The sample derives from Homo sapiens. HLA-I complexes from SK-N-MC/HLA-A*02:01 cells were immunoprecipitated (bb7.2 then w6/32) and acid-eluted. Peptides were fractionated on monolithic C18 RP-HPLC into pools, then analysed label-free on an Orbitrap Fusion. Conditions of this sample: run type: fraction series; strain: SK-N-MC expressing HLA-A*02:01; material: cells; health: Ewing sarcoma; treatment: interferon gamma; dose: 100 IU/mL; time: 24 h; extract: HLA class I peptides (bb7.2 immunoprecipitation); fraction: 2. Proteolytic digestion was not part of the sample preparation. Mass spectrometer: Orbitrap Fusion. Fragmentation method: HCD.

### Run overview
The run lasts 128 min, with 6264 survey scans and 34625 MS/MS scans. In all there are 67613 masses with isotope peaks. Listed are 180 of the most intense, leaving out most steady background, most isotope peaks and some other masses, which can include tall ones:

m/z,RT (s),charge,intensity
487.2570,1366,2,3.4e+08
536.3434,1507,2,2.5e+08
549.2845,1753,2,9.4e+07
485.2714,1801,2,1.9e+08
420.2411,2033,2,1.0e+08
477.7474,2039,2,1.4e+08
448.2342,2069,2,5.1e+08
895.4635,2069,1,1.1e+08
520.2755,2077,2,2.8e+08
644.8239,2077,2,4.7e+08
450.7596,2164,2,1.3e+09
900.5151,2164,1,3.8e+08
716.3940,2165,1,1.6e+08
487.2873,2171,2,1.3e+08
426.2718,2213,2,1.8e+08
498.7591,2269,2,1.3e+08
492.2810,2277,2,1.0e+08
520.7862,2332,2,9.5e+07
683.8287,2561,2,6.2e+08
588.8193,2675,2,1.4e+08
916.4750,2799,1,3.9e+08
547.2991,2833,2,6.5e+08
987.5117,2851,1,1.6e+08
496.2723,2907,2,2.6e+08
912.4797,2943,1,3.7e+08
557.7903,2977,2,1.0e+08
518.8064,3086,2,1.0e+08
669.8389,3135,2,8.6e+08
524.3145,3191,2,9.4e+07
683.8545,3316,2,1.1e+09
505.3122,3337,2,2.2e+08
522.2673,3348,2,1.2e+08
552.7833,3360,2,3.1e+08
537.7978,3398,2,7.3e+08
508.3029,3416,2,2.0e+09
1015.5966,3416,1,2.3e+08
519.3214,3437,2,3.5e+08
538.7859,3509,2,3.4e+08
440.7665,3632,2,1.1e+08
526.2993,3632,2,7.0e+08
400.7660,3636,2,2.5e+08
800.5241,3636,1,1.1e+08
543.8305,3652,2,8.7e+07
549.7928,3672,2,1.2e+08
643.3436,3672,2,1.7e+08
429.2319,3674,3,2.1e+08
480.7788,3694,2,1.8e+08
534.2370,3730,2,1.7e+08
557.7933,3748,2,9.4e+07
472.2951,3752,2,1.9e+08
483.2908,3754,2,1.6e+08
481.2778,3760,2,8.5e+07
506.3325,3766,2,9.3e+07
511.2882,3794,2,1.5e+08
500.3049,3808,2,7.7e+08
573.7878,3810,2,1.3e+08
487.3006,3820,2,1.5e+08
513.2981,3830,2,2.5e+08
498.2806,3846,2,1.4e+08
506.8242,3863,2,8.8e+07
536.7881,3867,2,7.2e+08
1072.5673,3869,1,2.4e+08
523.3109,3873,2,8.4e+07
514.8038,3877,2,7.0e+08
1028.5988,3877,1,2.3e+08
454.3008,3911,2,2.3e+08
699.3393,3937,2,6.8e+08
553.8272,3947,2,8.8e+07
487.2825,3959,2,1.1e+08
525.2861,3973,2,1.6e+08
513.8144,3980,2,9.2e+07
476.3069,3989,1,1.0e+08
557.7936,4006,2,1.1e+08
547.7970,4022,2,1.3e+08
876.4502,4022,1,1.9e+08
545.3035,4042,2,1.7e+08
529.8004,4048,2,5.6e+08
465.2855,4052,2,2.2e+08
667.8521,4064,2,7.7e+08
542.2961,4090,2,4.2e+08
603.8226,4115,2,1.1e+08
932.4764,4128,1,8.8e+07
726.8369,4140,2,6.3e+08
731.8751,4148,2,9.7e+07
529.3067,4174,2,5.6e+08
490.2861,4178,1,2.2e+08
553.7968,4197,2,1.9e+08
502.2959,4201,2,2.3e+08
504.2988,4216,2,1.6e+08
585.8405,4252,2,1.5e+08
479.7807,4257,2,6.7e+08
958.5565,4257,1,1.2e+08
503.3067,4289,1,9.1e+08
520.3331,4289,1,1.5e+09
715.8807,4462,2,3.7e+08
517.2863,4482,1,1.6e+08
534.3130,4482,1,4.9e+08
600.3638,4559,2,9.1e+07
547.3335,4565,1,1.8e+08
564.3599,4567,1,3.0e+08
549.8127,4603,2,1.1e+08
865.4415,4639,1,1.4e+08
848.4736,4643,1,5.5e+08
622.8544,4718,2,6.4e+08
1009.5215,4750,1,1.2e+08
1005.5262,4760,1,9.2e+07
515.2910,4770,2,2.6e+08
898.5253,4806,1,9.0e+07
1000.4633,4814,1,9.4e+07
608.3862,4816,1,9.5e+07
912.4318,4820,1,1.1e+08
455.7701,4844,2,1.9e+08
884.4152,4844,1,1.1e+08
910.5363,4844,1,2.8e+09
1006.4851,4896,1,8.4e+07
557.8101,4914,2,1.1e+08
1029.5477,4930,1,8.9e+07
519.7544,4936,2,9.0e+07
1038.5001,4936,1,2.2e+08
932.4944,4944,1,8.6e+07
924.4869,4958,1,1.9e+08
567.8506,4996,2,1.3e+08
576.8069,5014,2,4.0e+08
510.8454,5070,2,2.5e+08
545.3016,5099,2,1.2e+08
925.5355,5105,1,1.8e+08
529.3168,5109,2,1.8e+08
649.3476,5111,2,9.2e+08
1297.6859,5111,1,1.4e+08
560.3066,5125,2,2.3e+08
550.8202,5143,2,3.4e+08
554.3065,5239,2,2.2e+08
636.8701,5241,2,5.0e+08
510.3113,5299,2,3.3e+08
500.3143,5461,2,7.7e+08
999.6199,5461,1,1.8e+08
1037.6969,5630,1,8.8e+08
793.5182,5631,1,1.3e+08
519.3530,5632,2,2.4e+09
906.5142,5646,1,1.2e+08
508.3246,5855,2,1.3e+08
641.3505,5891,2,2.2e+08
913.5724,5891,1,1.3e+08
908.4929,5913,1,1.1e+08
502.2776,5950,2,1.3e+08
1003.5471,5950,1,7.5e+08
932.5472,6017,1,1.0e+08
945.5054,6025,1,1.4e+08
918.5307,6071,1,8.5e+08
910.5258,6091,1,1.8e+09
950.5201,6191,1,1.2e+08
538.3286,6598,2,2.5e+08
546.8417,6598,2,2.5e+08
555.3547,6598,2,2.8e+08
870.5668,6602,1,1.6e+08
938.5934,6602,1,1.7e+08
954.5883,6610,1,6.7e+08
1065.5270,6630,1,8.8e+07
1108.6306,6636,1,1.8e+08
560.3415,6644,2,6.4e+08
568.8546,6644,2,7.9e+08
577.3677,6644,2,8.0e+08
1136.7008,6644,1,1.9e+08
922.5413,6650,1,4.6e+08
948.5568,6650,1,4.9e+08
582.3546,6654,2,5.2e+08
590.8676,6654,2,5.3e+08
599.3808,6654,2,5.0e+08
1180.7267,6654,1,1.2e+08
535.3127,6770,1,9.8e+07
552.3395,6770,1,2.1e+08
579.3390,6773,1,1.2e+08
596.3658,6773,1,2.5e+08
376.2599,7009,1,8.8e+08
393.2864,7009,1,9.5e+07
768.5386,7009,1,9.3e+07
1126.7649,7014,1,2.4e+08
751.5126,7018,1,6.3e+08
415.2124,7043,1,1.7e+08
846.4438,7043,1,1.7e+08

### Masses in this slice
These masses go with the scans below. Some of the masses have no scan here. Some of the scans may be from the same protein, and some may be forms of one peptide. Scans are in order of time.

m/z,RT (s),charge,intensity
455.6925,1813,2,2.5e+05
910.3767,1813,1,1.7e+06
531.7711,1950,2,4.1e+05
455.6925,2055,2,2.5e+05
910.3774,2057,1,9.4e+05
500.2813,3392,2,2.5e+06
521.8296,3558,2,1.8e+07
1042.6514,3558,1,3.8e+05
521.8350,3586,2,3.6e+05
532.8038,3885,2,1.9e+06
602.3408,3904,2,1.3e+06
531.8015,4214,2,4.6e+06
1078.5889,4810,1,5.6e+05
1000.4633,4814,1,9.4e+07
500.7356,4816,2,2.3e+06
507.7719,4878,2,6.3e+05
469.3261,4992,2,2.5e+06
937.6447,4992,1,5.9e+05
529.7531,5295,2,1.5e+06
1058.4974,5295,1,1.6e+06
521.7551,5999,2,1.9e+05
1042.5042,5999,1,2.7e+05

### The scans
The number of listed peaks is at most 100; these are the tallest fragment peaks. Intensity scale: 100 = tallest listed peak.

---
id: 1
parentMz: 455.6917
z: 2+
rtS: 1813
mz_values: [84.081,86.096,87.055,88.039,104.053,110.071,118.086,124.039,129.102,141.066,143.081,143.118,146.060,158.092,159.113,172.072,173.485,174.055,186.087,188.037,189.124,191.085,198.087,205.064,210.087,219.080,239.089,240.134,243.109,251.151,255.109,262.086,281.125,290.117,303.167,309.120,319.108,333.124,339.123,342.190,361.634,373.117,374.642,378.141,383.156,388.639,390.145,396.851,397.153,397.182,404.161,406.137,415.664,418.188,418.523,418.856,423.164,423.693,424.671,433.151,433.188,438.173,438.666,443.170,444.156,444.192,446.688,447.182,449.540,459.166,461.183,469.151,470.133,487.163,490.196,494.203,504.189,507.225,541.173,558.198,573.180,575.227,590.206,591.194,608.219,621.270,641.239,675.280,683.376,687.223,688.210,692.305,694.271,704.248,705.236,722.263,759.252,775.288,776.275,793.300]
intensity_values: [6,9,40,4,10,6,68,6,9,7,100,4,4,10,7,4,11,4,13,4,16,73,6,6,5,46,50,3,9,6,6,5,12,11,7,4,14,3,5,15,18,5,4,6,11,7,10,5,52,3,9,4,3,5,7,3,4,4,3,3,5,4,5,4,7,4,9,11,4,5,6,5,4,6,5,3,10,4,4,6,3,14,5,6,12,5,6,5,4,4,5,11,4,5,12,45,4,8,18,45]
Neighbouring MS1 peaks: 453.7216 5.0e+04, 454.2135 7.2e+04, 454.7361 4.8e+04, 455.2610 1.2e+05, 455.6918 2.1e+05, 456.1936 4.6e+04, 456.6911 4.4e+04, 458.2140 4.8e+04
Best candidate: SMANGM[+15.9949]NAV, 99%
Peak labels: 118.086 [y1]; 189.124 [y2]; 303.167 [y3]; 507.225 [y5]; 621.270 [y6]; 692.305 [y7]; 219.080 [b2]; 290.117 [b3]; 404.161 [b4]; 461.183 [b5]; 608.219 [b6]; 722.263 [b7]; 793.300 [b8]; 490.196 [y5-NH3]; 675.280 [y7-NH3]; 443.170 [b5-H2O]; 444.156 [b5-NH3]; 590.206 [b6-H2O]; 591.194 [b6-NH3]; 704.248 [b7-H2O]; 705.236 [b7-NH3]; 775.288 [b8-H2O]; 776.275 [b8-NH3]; 191.085 [a2]; 433.188 [a5]; 694.271 [a7]; 423.693 [p-CH4SO++]; 446.688 [p-H2O++]; 447.182 [p-NH3++]; 158.092 [AN-CO internal]; 172.072 [NG internal]; 186.087 [AN internal]; 205.064 [GM[+15.9949] internal]; 243.109 [ANG internal]; 262.086 [M[+15.9949]N internal]; 319.108 [NGM[+15.9949] internal]; 333.124 [M[+15.9949]NA internal]; 390.145 [ANGM[+15.9949] internal]; 433.151 [NGM[+15.9949]N internal]; 87.055 [imm. N]; 104.053 [imm. M]

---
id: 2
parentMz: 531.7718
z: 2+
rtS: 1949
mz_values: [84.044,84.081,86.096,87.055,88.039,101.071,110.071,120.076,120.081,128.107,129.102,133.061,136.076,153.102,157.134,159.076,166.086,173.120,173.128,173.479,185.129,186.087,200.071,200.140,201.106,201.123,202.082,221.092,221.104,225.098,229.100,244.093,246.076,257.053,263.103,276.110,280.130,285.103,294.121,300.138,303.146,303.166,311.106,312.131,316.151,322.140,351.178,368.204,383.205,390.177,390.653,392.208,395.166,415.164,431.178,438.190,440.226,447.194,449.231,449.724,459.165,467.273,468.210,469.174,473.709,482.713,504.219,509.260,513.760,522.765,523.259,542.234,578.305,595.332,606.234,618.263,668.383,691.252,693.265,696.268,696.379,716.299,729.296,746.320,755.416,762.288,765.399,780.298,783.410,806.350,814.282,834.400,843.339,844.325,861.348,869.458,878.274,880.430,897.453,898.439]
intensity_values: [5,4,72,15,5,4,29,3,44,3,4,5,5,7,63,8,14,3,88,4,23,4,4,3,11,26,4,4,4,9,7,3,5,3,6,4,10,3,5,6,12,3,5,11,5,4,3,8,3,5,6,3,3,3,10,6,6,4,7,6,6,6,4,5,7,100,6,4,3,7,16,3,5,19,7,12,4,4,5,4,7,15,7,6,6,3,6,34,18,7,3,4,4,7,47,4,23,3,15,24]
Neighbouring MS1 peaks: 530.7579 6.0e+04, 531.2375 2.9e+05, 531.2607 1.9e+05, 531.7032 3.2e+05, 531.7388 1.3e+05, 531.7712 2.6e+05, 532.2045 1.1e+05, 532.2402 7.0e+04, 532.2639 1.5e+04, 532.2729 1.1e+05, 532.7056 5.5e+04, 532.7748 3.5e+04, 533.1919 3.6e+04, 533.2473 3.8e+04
Best candidate: NPRVQTSNF, 99%
Peak labels: 166.086 [y1]; 280.130 [y2]; 468.210 [y4]; 368.204 [b3]; 467.273 [b4]; 595.332 [b5]; 696.379 [b6]; 783.410 [b7]; 392.208 [b7++]; 897.453 [b8]; 449.231 [b8++]; 263.103 [y2-NH3]; 351.178 [b3-NH3]; 578.305 [b5-NH3]; 765.399 [b7-H2O]; 383.205 [b7-H2O++]; 880.430 [b8-NH3]; 440.226 [b8-H2O++]; 87.055 [a1]; 668.383 [a6]; 755.416 [a7]; 869.458 [a8]; 522.765 [p-H2O++]; 523.259 [p-NH3++]; 84.044 [imm. Q-NH3]; 101.071 [imm. Q]; 120.081 [imm. F]
Probable second peptide in the scan: SLDQNNSHF (2+, m/z 531.24): 201.123 [b2]; 303.146 [y2]; 316.151 [b3]; 390.177 [y3]; 504.219 [y4]; 618.263 [y5]; 746.320 [y6]; 861.348 [y7]

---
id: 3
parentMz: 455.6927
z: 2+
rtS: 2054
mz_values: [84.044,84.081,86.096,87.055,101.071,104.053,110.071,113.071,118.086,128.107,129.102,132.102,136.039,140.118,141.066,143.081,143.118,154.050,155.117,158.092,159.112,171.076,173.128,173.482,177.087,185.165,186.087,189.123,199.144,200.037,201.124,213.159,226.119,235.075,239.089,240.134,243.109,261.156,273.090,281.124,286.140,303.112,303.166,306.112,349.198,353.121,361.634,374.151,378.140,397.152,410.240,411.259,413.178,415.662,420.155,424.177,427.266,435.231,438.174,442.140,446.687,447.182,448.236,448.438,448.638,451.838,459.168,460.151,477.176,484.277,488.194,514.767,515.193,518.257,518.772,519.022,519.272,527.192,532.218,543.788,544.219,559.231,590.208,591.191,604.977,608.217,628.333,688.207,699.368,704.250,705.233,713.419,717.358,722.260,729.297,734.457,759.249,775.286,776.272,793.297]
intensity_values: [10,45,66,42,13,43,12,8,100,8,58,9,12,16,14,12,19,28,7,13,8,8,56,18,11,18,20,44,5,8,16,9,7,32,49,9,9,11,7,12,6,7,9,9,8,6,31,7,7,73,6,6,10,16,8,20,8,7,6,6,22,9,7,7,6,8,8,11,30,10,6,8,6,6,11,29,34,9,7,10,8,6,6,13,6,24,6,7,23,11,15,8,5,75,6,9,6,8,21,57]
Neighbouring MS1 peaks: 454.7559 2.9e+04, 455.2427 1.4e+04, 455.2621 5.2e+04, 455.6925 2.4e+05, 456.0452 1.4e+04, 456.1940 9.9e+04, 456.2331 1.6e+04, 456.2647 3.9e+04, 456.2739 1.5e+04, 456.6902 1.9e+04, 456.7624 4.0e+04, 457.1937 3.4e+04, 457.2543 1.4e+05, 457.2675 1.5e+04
Same precursor as scan 1, but 4 min later. A modification may sit on another residue here, which would move the fragments between the two sites. Shared peaks include scan 1's b6, b7, b8, y1, y2 and y3.
Best candidate: SM[+15.9949]ANGMNAV, 99%
Peak labels: 118.086 [y1]; 189.123 [y2]; 303.166 [y3]; 235.075 [b2]; 306.112 [b3]; 420.155 [b4]; 477.176 [b5]; 608.217 [b6]; 722.260 [b7]; 793.297 [b8]; 286.140 [y3-NH3]; 171.076 [b2-CH4SO]; 413.178 [b5-CH4SO]; 459.168 [b5-H2O]; 460.151 [b5-NH3]; 544.219 [b6-CH4SO]; 590.208 [b6-H2O]; 591.191 [b6-NH3]; 704.250 [b7-H2O]; 705.233 [b7-NH3]; 729.297 [b8-CH4SO]; 775.286 [b8-H2O]; 776.272 [b8-NH3]; 446.687 [p-H2O++]; 447.182 [p-NH3++]; 243.109 [ANG internal]; 303.112 [NGM internal]; 374.151 [ANGM internal]; 87.055 [imm. N]; 104.053 [imm. M]

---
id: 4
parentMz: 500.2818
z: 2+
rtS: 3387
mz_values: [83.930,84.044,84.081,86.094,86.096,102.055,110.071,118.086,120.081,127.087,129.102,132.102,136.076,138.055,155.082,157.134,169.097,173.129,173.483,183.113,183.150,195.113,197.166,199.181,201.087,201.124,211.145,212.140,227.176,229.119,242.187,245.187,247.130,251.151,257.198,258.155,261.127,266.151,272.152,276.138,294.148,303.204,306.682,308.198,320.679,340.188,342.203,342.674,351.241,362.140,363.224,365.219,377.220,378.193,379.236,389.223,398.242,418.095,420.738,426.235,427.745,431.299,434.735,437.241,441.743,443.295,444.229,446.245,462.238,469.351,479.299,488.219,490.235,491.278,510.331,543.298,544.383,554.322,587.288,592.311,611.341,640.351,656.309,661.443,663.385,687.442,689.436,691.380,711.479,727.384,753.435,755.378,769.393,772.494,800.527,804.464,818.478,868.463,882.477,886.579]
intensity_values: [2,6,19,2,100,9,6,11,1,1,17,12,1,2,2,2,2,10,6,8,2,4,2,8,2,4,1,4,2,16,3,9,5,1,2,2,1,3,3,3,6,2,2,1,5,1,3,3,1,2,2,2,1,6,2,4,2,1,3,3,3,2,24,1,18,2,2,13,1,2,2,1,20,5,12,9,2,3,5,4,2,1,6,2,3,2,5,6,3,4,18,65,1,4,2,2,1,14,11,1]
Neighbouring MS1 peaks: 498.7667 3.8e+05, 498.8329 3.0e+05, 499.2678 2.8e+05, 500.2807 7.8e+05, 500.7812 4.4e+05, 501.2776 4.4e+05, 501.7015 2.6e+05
Best candidate: KM[+15.9949]LGPPLEV, 99%
Peak labels: 118.086 [y1]; 247.130 [y2]; 554.322 [y5]; 611.341 [y6]; 276.138 [b2]; 389.223 [b3]; 446.245 [b4]; 543.298 [b5]; 272.152 [b5++]; 640.351 [b6]; 320.679 [b6++]; 753.435 [b7]; 377.220 [b7++]; 882.477 [b8]; 441.743 [b8++]; 229.119 [y2-H2O]; 342.203 [y3-H2O]; 212.140 [b2-CH4SO]; 479.299 [b5-CH4SO]; 689.436 [b7-CH4SO]; 818.478 [b8-CH4SO]; 491.278 [p-H2O++]; 308.198 [PPL internal]; 340.188 [PLE internal]; 365.219 [LGPP internal]; 437.241 [PPLE internal]; 84.044 [imm. E-H2O]; 84.081 [imm. K-NH3]; 86.096 [imm. L/I]; 102.055 [imm. E]

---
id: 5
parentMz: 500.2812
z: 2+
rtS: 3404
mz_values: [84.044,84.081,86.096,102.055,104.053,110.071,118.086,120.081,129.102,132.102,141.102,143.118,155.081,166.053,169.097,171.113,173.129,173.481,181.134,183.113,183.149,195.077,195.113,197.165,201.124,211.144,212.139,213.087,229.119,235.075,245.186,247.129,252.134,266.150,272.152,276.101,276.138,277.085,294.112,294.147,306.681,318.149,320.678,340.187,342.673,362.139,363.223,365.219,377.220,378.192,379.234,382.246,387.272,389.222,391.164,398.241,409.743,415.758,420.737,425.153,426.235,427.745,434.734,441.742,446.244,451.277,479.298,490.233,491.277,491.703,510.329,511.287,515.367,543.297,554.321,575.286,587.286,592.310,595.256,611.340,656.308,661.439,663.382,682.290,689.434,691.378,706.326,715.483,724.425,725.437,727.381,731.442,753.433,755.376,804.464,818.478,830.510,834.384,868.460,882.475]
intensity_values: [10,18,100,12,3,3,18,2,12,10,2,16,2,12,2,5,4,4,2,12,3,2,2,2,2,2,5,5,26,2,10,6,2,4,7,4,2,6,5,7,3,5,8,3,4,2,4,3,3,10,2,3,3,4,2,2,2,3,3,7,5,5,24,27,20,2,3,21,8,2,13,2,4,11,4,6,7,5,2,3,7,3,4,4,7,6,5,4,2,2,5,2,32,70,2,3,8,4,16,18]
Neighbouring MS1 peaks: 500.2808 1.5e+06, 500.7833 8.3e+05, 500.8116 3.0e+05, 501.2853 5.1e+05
Same precursor as scan 4 and at about the same time. Shared peaks include that scan's b7, b7++, b8, b8++, y1, y2, y5 and y6.
Best candidate: KM[+15.9949]LGPPLEV, 99%
Peak labels: 118.086 [y1]; 247.129 [y2]; 554.321 [y5]; 611.340 [y6]; 724.425 [y7]; 276.138 [b2]; 389.222 [b3]; 446.244 [b4]; 543.297 [b5]; 272.152 [b5++]; 320.678 [b6++]; 753.433 [b7]; 377.220 [b7++]; 882.475 [b8]; 441.742 [b8++]; 229.119 [y2-H2O]; 212.139 [b2-CH4SO]; 382.246 [b4-CH4SO]; 479.298 [b5-CH4SO]; 689.434 [b7-CH4SO]; 818.478 [b8-CH4SO]; 725.437 [a7]; 491.277 [p-H2O++]; 252.134 [GPP internal]; 318.149 [M[+15.9949]LG internal]; 340.187 [PLE internal]; 365.219 [LGPP internal]; 84.044 [imm. E-H2O]; 84.081 [imm. K-NH3]; 86.096 [imm. L/I]; 102.055 [imm. E]; 104.053 [imm. M]

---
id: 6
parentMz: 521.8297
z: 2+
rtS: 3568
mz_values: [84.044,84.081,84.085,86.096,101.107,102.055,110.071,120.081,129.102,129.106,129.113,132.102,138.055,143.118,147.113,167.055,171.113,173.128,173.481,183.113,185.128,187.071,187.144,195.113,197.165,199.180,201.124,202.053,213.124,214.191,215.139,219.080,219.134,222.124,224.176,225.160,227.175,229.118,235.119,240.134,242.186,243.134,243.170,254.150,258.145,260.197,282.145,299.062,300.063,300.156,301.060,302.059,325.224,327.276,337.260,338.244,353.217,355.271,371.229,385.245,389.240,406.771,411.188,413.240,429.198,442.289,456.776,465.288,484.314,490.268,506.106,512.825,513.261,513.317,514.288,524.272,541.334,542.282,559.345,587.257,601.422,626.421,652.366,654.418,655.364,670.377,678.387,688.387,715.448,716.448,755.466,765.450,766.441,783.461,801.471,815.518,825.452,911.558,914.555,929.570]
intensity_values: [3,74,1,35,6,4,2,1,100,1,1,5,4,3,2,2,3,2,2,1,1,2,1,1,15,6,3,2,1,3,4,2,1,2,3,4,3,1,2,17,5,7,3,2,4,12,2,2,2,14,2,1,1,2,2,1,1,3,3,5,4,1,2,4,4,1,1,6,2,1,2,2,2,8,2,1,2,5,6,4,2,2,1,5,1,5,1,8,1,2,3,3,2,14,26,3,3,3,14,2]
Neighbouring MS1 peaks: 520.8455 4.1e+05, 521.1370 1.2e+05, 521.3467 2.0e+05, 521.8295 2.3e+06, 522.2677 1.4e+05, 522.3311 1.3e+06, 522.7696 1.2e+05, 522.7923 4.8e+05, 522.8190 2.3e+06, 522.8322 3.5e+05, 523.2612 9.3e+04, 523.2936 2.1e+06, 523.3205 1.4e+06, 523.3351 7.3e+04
Best candidate: KILEGLEKL, 99%
Peak labels: 132.102 [y1]; 260.197 [y2]; 389.240 [y3]; 559.345 [y5]; 688.387 [y6]; 801.471 [y7]; 914.555 [y8]; 242.186 [b2]; 355.271 [b3]; 484.314 [b4]; 541.334 [b5]; 654.418 [b6]; 783.461 [b7]; 911.558 [b8]; 243.170 [y2-NH3]; 371.229 [y3-H2O]; 670.377 [y6-H2O]; 224.176 [b2-H2O]; 225.160 [b2-NH3]; 337.260 [b3-H2O]; 338.244 [b3-NH3]; 765.450 [b7-H2O]; 766.441 [b7-NH3]; 101.107 [a1]; 214.191 [a2]; 327.276 [a3]; 626.421 [a6]; 755.466 [a7]; 512.825 [p-H2O++]; 513.317 [p-NH3++]; 282.145 [LEG-H2O internal]; 300.156 [LEG internal]; 413.240 [ILEG internal]; 429.198 [EGLE internal]; 84.044 [imm. E-H2O]; 84.081 [imm. K-NH3]; 86.096 [imm. L/I]; 102.055 [imm. E]

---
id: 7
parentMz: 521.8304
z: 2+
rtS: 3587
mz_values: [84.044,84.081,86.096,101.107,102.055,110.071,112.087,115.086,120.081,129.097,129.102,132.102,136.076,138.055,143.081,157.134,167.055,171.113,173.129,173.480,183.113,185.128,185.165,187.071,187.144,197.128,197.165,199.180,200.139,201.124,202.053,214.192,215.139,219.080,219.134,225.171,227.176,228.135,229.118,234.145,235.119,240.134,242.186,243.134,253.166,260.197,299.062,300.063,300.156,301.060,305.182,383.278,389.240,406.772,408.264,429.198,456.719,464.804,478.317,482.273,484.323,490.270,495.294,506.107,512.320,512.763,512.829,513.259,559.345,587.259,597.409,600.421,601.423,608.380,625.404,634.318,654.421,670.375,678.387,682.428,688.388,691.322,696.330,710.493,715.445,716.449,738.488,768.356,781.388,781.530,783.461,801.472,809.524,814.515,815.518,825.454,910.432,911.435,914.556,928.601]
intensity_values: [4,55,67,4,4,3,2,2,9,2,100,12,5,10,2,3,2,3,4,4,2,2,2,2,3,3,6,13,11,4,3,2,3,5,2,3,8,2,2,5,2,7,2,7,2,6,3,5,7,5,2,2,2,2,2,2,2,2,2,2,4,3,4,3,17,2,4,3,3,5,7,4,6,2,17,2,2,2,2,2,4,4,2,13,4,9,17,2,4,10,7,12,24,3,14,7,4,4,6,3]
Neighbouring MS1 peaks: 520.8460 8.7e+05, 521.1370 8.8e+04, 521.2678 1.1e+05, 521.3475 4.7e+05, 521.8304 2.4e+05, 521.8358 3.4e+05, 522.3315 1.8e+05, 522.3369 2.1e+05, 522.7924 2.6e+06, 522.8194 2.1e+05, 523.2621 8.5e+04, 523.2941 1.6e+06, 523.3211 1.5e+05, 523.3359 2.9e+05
Same precursor as scan 6 and at about the same time. Recurring here: that scan's b7, y1, y2, y3, y5, y6, y7 and y8.
Best candidate: KILEGLEKL, 99%
Peak labels: 132.102 [y1]; 260.197 [y2]; 389.240 [y3]; 559.345 [y5]; 688.388 [y6]; 801.472 [y7]; 914.556 [y8]; 242.186 [b2]; 654.421 [b6]; 783.461 [b7]; 670.375 [y6-H2O]; 234.145 [b4-NH3++]; 101.107 [a1]; 214.192 [a2]; 512.829 [p-H2O++]; 300.156 [LEG internal]; 429.198 [EGLE internal]; 84.044 [imm. E-H2O]; 84.081 [imm. K-NH3]; 86.096 [imm. L/I]; 102.055 [imm. E]

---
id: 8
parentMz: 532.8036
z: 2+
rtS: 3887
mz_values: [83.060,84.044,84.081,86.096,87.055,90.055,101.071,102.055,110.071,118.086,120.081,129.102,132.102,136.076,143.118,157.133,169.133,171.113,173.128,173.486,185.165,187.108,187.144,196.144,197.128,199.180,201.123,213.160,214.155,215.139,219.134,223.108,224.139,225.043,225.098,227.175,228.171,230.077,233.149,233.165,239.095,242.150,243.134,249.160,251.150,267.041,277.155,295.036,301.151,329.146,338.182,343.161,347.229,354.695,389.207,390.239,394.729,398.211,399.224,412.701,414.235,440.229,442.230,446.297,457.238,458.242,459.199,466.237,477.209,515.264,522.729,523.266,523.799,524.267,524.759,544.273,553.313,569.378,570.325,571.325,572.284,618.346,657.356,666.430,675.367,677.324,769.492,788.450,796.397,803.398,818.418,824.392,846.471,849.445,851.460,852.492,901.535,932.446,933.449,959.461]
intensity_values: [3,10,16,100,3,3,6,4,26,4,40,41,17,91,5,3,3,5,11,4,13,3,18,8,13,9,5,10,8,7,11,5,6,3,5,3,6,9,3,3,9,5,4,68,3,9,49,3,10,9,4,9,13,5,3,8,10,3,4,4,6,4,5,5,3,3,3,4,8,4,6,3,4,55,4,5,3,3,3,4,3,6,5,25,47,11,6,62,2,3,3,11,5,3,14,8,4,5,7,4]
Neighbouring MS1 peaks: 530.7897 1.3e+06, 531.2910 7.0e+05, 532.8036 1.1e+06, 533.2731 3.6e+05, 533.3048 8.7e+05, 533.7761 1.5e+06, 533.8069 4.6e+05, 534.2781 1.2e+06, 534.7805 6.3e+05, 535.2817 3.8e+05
Best candidate: YLIGGDVKSL, 99%
Peak labels: 132.102 [y1]; 219.134 [y2]; 347.229 [y3]; 446.297 [y4]; 618.346 [y6]; 675.367 [y7]; 788.450 [y8]; 394.729 [y8++]; 901.535 [y9]; 277.155 [b2]; 390.239 [b3]; 846.471 [b8]; 201.123 [y2-H2O]; 657.356 [y7-H2O]; 249.160 [a2]; 523.799 [p-H2O++]; 143.118 [IG-CO internal]; 171.113 [IG internal]; 199.180 [LI-CO internal]; 227.175 [LI internal]; 228.171 [VK internal]; 230.077 [GGD internal]; 329.146 [GGDV internal]; 343.161 [IGGD internal]; 84.081 [imm. K-NH3]; 86.096 [imm. L/I]; 136.076 [imm. Y]

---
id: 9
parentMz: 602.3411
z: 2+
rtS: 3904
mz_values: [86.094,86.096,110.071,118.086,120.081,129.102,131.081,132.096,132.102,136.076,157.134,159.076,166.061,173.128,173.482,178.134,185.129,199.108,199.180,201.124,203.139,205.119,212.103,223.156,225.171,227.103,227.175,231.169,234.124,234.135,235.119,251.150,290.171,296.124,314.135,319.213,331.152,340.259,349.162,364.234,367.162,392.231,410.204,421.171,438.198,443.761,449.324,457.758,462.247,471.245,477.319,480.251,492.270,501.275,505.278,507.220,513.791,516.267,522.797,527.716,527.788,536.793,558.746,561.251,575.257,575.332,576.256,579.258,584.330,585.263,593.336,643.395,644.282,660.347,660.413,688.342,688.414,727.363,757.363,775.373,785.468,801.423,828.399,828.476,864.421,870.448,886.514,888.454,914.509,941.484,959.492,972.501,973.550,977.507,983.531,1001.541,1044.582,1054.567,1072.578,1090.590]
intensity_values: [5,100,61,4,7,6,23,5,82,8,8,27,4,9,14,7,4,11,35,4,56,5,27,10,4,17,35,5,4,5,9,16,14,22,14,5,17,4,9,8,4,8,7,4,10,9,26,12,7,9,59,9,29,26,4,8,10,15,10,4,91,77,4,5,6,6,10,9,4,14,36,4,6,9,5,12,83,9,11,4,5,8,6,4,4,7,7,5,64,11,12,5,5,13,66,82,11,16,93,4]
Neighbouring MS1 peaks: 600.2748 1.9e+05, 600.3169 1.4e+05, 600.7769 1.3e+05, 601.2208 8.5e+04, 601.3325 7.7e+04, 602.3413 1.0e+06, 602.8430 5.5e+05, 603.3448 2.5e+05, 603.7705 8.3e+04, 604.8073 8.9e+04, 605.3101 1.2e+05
Best candidate: LLIHPNPESAL, 99%
Peak labels: 132.102 [y1]; 203.139 [y2]; 290.171 [y3]; 516.267 [y5]; 727.363 [y7]; 864.421 [y8]; 977.507 [y9]; 1090.590 [y10]; 227.175 [b2]; 340.259 [b3]; 477.319 [b4]; 688.414 [b6]; 785.468 [b7]; 914.509 [b8]; 457.758 [b8++]; 1001.541 [b9]; 501.275 [b9++]; 1072.578 [b10]; 536.793 [b10++]; 185.129 [y2-H2O]; 959.492 [y9-H2O]; 480.251 [y9-H2O++]; 983.531 [b9-H2O]; 492.270 [b9-H2O++]; 1054.567 [b10-H2O]; 527.788 [b10-H2O++]; 199.180 [a2]; 449.324 [a4]; 886.514 [a8]; 973.550 [a9]; 1044.582 [a10]; 593.336 [p-H2O++]; 131.081 [SA-CO internal]; 159.076 [SA internal]; 199.108 [PE-CO internal]; 212.103 [PN internal]; 223.156 [IH-CO internal]; 227.103 [PE internal]; 235.119 [HP internal]; 251.150 [IH internal]; 296.124 [PES-H2O internal]; 314.135 [PES internal]; 349.162 [HPN internal]; 364.234 [LIH internal]; 438.198 [PNPE internal]; 462.247 [IHPN internal]; 86.096 [imm. L/I]; 110.071 [imm. H]

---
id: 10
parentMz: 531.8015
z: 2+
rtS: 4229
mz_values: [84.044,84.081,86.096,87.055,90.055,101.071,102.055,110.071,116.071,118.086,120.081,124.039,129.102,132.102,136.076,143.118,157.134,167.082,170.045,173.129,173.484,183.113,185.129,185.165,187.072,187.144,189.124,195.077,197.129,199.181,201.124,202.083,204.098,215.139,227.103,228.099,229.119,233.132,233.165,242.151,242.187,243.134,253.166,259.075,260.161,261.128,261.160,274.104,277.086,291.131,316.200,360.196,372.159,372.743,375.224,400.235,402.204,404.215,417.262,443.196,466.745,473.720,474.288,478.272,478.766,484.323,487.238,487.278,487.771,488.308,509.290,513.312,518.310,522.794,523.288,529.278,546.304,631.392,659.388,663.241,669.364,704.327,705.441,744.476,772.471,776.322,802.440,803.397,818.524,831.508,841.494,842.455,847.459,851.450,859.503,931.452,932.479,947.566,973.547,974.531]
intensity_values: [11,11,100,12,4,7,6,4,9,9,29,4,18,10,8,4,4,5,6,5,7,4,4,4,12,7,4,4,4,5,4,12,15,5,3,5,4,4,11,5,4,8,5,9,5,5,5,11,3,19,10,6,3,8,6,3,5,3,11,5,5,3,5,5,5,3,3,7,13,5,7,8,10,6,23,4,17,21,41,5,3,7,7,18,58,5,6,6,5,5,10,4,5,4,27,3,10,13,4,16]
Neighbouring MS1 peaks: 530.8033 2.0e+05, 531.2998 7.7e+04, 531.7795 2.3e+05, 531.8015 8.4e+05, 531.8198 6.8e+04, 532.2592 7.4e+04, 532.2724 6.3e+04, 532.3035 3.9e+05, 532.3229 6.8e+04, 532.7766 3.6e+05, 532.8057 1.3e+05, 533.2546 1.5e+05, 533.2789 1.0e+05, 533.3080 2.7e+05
Best candidate: FLRELISNA, 70% / FIRELISNA, 30%
Leucine and isoleucine cannot be told apart here.
Peak labels under the best match: 90.055 [y1]; 204.098 [y2]; 291.131 [y3]; 404.215 [y4]; 802.440 [y7]; 261.160 [b2]; 417.262 [b3]; 546.304 [b4]; 659.388 [b5]; 772.471 [b6]; 859.503 [b7]; 973.547 [b8]; 487.278 [b8++]; 187.072 [y2-NH3]; 274.104 [y3-NH3]; 400.235 [b3-NH3]; 529.278 [b4-NH3]; 841.494 [b7-H2O]; 478.272 [b8-H2O++]; 478.766 [b8-NH3++]; 233.165 [a2]; 518.310 [a4]; 631.392 [a5]; 744.476 [a6]; 831.508 [a7]; 522.794 [p-H2O++]; 523.288 [p-NH3++]; 173.129 [IS-CO internal]; 183.113 [IS-H2O internal]; 201.124 [IS internal]; 202.083 [SN internal]; 215.139 [EL-CO internal]; 243.134 [EL internal]; 84.044 [imm. E-H2O]; 86.096 [imm. L/I]; 87.055 [imm. N]; 102.055 [imm. E]; 120.081 [imm. F]

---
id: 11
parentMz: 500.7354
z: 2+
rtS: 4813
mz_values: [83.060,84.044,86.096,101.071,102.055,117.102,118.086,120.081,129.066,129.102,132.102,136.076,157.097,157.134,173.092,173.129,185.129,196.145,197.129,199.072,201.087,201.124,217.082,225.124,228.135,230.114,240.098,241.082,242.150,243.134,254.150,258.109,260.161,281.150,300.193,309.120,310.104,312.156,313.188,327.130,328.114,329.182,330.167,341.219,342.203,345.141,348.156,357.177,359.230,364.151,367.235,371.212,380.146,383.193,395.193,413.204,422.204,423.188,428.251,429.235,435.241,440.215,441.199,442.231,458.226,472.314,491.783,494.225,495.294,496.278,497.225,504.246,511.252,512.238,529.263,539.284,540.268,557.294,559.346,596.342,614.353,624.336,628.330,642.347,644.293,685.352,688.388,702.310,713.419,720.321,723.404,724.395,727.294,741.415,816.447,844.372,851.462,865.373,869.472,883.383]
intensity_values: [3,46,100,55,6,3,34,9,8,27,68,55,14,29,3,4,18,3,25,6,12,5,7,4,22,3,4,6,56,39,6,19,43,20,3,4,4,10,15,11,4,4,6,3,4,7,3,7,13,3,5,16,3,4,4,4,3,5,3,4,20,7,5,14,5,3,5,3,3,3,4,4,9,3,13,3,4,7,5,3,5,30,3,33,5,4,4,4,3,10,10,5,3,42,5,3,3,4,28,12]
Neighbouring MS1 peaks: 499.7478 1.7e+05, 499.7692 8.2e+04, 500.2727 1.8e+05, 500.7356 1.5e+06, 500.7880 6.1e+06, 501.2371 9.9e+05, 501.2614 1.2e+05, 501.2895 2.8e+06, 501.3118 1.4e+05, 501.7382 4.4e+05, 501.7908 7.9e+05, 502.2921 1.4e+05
Best candidate: GVAEFSEYV, 99%
Peak labels: 118.086 [y1]; 281.150 [y2]; 497.225 [y4]; 644.293 [y5]; 844.372 [y7]; 157.097 [b2]; 228.135 [b3]; 357.177 [b4]; 504.246 [b5]; 720.321 [b7]; 883.383 [b8]; 702.310 [b7-H2O]; 865.373 [b8-H2O]; 129.102 [a2]; 329.182 [a4]; 84.044 [imm. E-H2O]; 102.055 [imm. E]; 120.081 [imm. F]; 136.076 [imm. Y]

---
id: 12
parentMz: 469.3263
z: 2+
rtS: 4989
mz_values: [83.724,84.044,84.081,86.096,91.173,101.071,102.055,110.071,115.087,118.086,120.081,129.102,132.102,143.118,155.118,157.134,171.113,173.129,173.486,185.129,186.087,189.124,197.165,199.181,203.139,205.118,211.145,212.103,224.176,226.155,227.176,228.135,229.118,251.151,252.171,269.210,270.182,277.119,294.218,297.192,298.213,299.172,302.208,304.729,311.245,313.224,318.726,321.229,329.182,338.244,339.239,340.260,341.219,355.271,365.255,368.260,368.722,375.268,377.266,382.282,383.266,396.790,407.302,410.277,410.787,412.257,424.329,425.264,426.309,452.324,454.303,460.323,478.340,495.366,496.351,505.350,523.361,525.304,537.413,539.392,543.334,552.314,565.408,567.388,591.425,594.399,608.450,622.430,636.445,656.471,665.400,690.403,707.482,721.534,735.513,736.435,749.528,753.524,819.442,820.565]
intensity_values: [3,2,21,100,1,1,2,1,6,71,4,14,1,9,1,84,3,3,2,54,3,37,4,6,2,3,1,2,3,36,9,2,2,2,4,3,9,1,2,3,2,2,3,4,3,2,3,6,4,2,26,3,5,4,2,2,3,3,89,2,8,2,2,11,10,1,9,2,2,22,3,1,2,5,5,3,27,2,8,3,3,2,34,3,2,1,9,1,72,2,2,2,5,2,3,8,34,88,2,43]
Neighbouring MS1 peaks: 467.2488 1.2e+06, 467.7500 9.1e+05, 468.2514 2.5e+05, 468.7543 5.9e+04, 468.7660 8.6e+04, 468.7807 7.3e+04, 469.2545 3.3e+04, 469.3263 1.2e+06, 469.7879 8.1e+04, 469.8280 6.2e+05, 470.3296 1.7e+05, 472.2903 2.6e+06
Best candidate: ALPKIILAV, 99%
Peak labels: 118.086 [y1]; 189.124 [y2]; 302.208 [y3]; 656.471 [y6]; 753.524 [y7]; 377.266 [y7++]; 185.129 [b2]; 410.277 [b4]; 523.361 [b5]; 636.445 [b6]; 318.726 [b6++]; 749.528 [b7]; 375.268 [b7++]; 820.565 [b8]; 410.787 [b8++]; 171.113 [y2-H2O]; 505.350 [b5-H2O]; 157.134 [a2]; 382.282 [a4]; 495.366 [a5]; 608.450 [a6]; 721.534 [a7]; 460.323 [p-H2O++]; 199.181 [II-CO internal]; 211.145 [LP internal]; 226.155 [PK internal]; 227.176 [II internal]; 298.213 [ILA internal]; 339.239 [LPK internal]; 340.260 [IIL internal]; 355.271 [KII internal]; 452.324 [LPKI internal]; 565.408 [PKIIL internal]; 84.081 [imm. K-NH3]; 86.096 [imm. L/I]

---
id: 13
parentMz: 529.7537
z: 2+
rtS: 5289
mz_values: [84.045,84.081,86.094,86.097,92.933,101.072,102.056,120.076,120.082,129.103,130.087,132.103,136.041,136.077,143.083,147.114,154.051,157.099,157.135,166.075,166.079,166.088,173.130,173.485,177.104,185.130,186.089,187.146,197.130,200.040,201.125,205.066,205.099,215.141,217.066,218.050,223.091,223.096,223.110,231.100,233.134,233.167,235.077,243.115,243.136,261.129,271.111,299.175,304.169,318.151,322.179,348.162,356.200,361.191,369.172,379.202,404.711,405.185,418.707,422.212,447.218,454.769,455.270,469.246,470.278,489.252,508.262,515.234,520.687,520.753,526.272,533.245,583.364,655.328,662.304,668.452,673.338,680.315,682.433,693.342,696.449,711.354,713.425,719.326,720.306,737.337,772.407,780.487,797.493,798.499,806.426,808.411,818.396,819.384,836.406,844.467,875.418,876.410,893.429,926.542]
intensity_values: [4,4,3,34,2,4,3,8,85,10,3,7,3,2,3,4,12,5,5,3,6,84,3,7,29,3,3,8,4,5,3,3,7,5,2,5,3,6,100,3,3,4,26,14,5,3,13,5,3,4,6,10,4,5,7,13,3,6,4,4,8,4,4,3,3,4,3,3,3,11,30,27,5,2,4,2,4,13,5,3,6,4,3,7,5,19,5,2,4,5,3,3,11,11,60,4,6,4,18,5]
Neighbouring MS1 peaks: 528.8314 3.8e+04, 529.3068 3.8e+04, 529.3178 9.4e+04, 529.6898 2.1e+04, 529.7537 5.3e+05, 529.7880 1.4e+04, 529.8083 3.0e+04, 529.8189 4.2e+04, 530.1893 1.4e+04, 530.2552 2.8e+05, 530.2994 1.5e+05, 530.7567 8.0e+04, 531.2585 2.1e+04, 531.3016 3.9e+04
Best candidate: SM[+15.9949]IGQFGVGF, 99%
Peak labels: 166.088 [y1]; 223.110 [y2]; 322.179 [y3]; 379.202 [y4]; 526.272 [y5]; 711.354 [y7]; 235.077 [b2]; 348.162 [b3]; 405.185 [b4]; 533.245 [b5]; 680.315 [b6]; 737.337 [b7]; 836.406 [b8]; 893.429 [b9]; 205.099 [y2-H2O]; 304.169 [y3-H2O]; 361.191 [y4-H2O]; 217.066 [b2-H2O]; 469.246 [b5-CH4SO]; 515.234 [b5-H2O]; 662.304 [b6-H2O]; 673.338 [b7-CH4SO]; 719.326 [b7-H2O]; 720.306 [b7-NH3]; 772.407 [b8-CH4SO]; 818.396 [b8-H2O]; 819.384 [b8-NH3]; 875.418 [b9-H2O]; 876.410 [b9-NH3]; 808.411 [a8]; 520.753 [p-H2O++]; 129.103 [GV-CO internal]; 157.099 [GV internal]; 186.089 [GQ internal]; 233.134 [M[+15.9949]I-CO internal]; 261.129 [M[+15.9949]I internal]; 299.175 [IGQ internal]; 318.151 [M[+15.9949]IG internal]; 84.045 [imm. Q-NH3]; 86.097 [imm. L/I]; 101.072 [imm. Q]; 120.082 [imm. F]

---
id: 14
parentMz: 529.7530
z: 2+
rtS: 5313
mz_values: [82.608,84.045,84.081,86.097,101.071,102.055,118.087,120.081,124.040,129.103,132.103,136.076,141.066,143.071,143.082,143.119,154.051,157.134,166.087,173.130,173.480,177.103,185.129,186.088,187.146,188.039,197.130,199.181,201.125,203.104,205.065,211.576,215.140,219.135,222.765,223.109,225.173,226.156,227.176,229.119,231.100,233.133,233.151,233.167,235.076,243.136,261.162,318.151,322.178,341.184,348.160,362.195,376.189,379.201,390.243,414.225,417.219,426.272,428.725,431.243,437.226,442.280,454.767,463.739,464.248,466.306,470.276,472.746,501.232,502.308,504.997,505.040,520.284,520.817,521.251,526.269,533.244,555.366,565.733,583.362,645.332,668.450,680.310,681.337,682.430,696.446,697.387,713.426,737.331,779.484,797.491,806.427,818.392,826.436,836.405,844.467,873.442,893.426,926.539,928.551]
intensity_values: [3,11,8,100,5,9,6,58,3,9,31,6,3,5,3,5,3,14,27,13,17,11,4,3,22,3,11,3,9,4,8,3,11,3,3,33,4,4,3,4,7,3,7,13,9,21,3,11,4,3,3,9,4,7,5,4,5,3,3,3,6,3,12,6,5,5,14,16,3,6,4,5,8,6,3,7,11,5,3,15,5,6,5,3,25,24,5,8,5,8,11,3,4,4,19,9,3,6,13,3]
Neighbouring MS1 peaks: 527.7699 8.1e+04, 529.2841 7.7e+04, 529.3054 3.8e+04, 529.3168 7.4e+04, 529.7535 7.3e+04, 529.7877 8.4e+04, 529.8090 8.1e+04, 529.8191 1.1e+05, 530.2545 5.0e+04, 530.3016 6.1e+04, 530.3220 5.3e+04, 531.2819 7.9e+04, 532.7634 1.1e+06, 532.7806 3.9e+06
The same precursor as scan 13 and at about the same time. Recurring here: that scan's b7, b8, b9, y1, y2, y3, y4 and y5.
Best candidate: SM[+15.9949]IGQFGVGF, 99%
Peak labels: 166.087 [y1]; 223.109 [y2]; 322.178 [y3]; 379.201 [y4]; 526.269 [y5]; 235.076 [b2]; 348.160 [b3]; 533.244 [b5]; 680.310 [b6]; 737.331 [b7]; 836.405 [b8]; 893.426 [b9]; 341.184 [b4-CH4SO]; 818.392 [b8-H2O]; 318.151 [M[+15.9949]IG internal]; 84.045 [imm. Q-NH3]; 86.097 [imm. L/I]; 101.071 [imm. Q]; 120.081 [imm. F]

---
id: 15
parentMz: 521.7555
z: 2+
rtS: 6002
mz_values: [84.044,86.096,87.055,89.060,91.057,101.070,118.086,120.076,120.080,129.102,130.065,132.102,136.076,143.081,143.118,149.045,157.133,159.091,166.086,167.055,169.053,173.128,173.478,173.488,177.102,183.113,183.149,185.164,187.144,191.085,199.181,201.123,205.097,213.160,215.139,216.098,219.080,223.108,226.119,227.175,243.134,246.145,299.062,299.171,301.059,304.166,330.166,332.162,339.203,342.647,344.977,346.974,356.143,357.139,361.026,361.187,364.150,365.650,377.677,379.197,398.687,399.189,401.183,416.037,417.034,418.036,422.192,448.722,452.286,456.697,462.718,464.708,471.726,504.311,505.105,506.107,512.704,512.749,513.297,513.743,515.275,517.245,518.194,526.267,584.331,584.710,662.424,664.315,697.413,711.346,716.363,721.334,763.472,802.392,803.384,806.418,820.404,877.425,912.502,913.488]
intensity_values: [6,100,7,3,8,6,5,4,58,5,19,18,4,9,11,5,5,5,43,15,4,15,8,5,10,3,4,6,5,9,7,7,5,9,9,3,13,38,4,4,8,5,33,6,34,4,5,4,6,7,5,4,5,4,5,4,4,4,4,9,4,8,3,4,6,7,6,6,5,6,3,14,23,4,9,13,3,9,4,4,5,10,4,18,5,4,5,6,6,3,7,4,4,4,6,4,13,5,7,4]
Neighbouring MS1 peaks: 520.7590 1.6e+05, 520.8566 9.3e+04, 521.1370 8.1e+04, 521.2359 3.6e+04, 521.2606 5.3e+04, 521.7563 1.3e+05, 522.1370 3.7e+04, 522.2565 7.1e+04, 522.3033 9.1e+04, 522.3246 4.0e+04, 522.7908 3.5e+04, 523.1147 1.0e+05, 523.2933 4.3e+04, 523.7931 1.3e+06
Compared with scan 14, this peptide measures about 16.00 Da lighter. Recurring here: that scan's y1, y2, y4 and y5. Shifted by that mass: scan 14's b2 to 219.080, b3 to 332.162, b5 to 517.245, b6 to 664.315, b7 to 721.334.
Best candidate: SMIGQFGVGF, 99%
Peak labels: 166.086 [y1]; 223.108 [y2]; 379.197 [y4]; 526.267 [y5]; 711.346 [y7]; 219.080 [b2]; 332.162 [b3]; 517.245 [b5]; 664.315 [b6]; 721.334 [b7]; 820.404 [b8]; 877.425 [b9]; 205.097 [y2-H2O]; 361.187 [y4-H2O]; 802.392 [b8-H2O]; 803.384 [b8-NH3]; 191.085 [a2]; 304.166 [a3]; 512.749 [p-H2O++]; 299.171 [IGQ internal]; 84.044 [imm. Q-NH3]; 86.096 [imm. L/I]; 101.070 [imm. Q]; 120.080 [imm. F]

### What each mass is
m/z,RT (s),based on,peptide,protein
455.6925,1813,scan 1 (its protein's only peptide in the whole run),SMANGM[+15.9949]NAV,RAB40C (rests on one peptide)
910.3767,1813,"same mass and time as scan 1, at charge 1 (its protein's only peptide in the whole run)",SMANGM[+15.9949]NAV,RAB40C (rests on one peptide)
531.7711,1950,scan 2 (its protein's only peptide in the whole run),NPRVQTSNF,GBP6 (rests on one peptide)
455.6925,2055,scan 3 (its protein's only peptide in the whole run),SM[+15.9949]ANGMNAV,RAB40C (rests on one peptide)
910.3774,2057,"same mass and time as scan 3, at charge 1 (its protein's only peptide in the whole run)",SM[+15.9949]ANGMNAV,RAB40C (rests on one peptide)
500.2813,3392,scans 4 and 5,KM[+15.9949]LGPPLEV,MASTL
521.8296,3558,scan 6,KILEGLEKL,MAP1A
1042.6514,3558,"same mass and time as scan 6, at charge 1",KILEGLEKL,MAP1A
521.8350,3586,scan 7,KILEGLEKL,MAP1A
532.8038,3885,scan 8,YLIGGDVKSL,MASTL
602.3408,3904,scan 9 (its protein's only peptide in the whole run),LLIHPNPESAL,UBE2S (rests on one peptide)
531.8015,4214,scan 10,FLRELISNA (I or L uncertain),HSP90AB1 (or a close relative)
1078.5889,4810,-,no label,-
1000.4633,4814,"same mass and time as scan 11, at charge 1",GVAEFSEYV,MAP1A
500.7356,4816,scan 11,GVAEFSEYV,MAP1A
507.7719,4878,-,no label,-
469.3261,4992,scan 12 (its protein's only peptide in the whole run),ALPKIILAV,RNFT2 (rests on one peptide)
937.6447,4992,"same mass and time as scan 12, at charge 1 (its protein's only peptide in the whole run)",ALPKIILAV,RNFT2 (rests on one peptide)
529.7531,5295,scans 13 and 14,SM[+15.9949]IGQFGVGF,HSP90AB1 (or a close relative)
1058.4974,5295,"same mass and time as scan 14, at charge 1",SM[+15.9949]IGQFGVGF,HSP90AB1 (or a close relative)
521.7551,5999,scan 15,SMIGQFGVGF,HSP90AB1 (or a close relative)
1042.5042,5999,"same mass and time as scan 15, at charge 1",SMIGQFGVGF,HSP90AB1 (or a close relative)

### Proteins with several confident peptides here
- Scans 4, 5 and 8: 2 peptides of Serine/threonine-protein kinase greatwall (MASTL, Q96GX5). These scans cover residues 112-121 and 634-642 of its 879 residues.
- Scans 6, 7 and 11: 2 peptides of Microtubule-associated protein 1A (MAP1A, P78559). These scans cover residues 3-11 and 275-283 of its 2803 residues.
- Scans 10, 13, 14 and 15: 2 peptides of Heat shock protein HSP 90-beta (HSP90AB1, P08238). These scans cover residues 39-47 and 124-133 of its 724 residues. Each could also come from a close relative.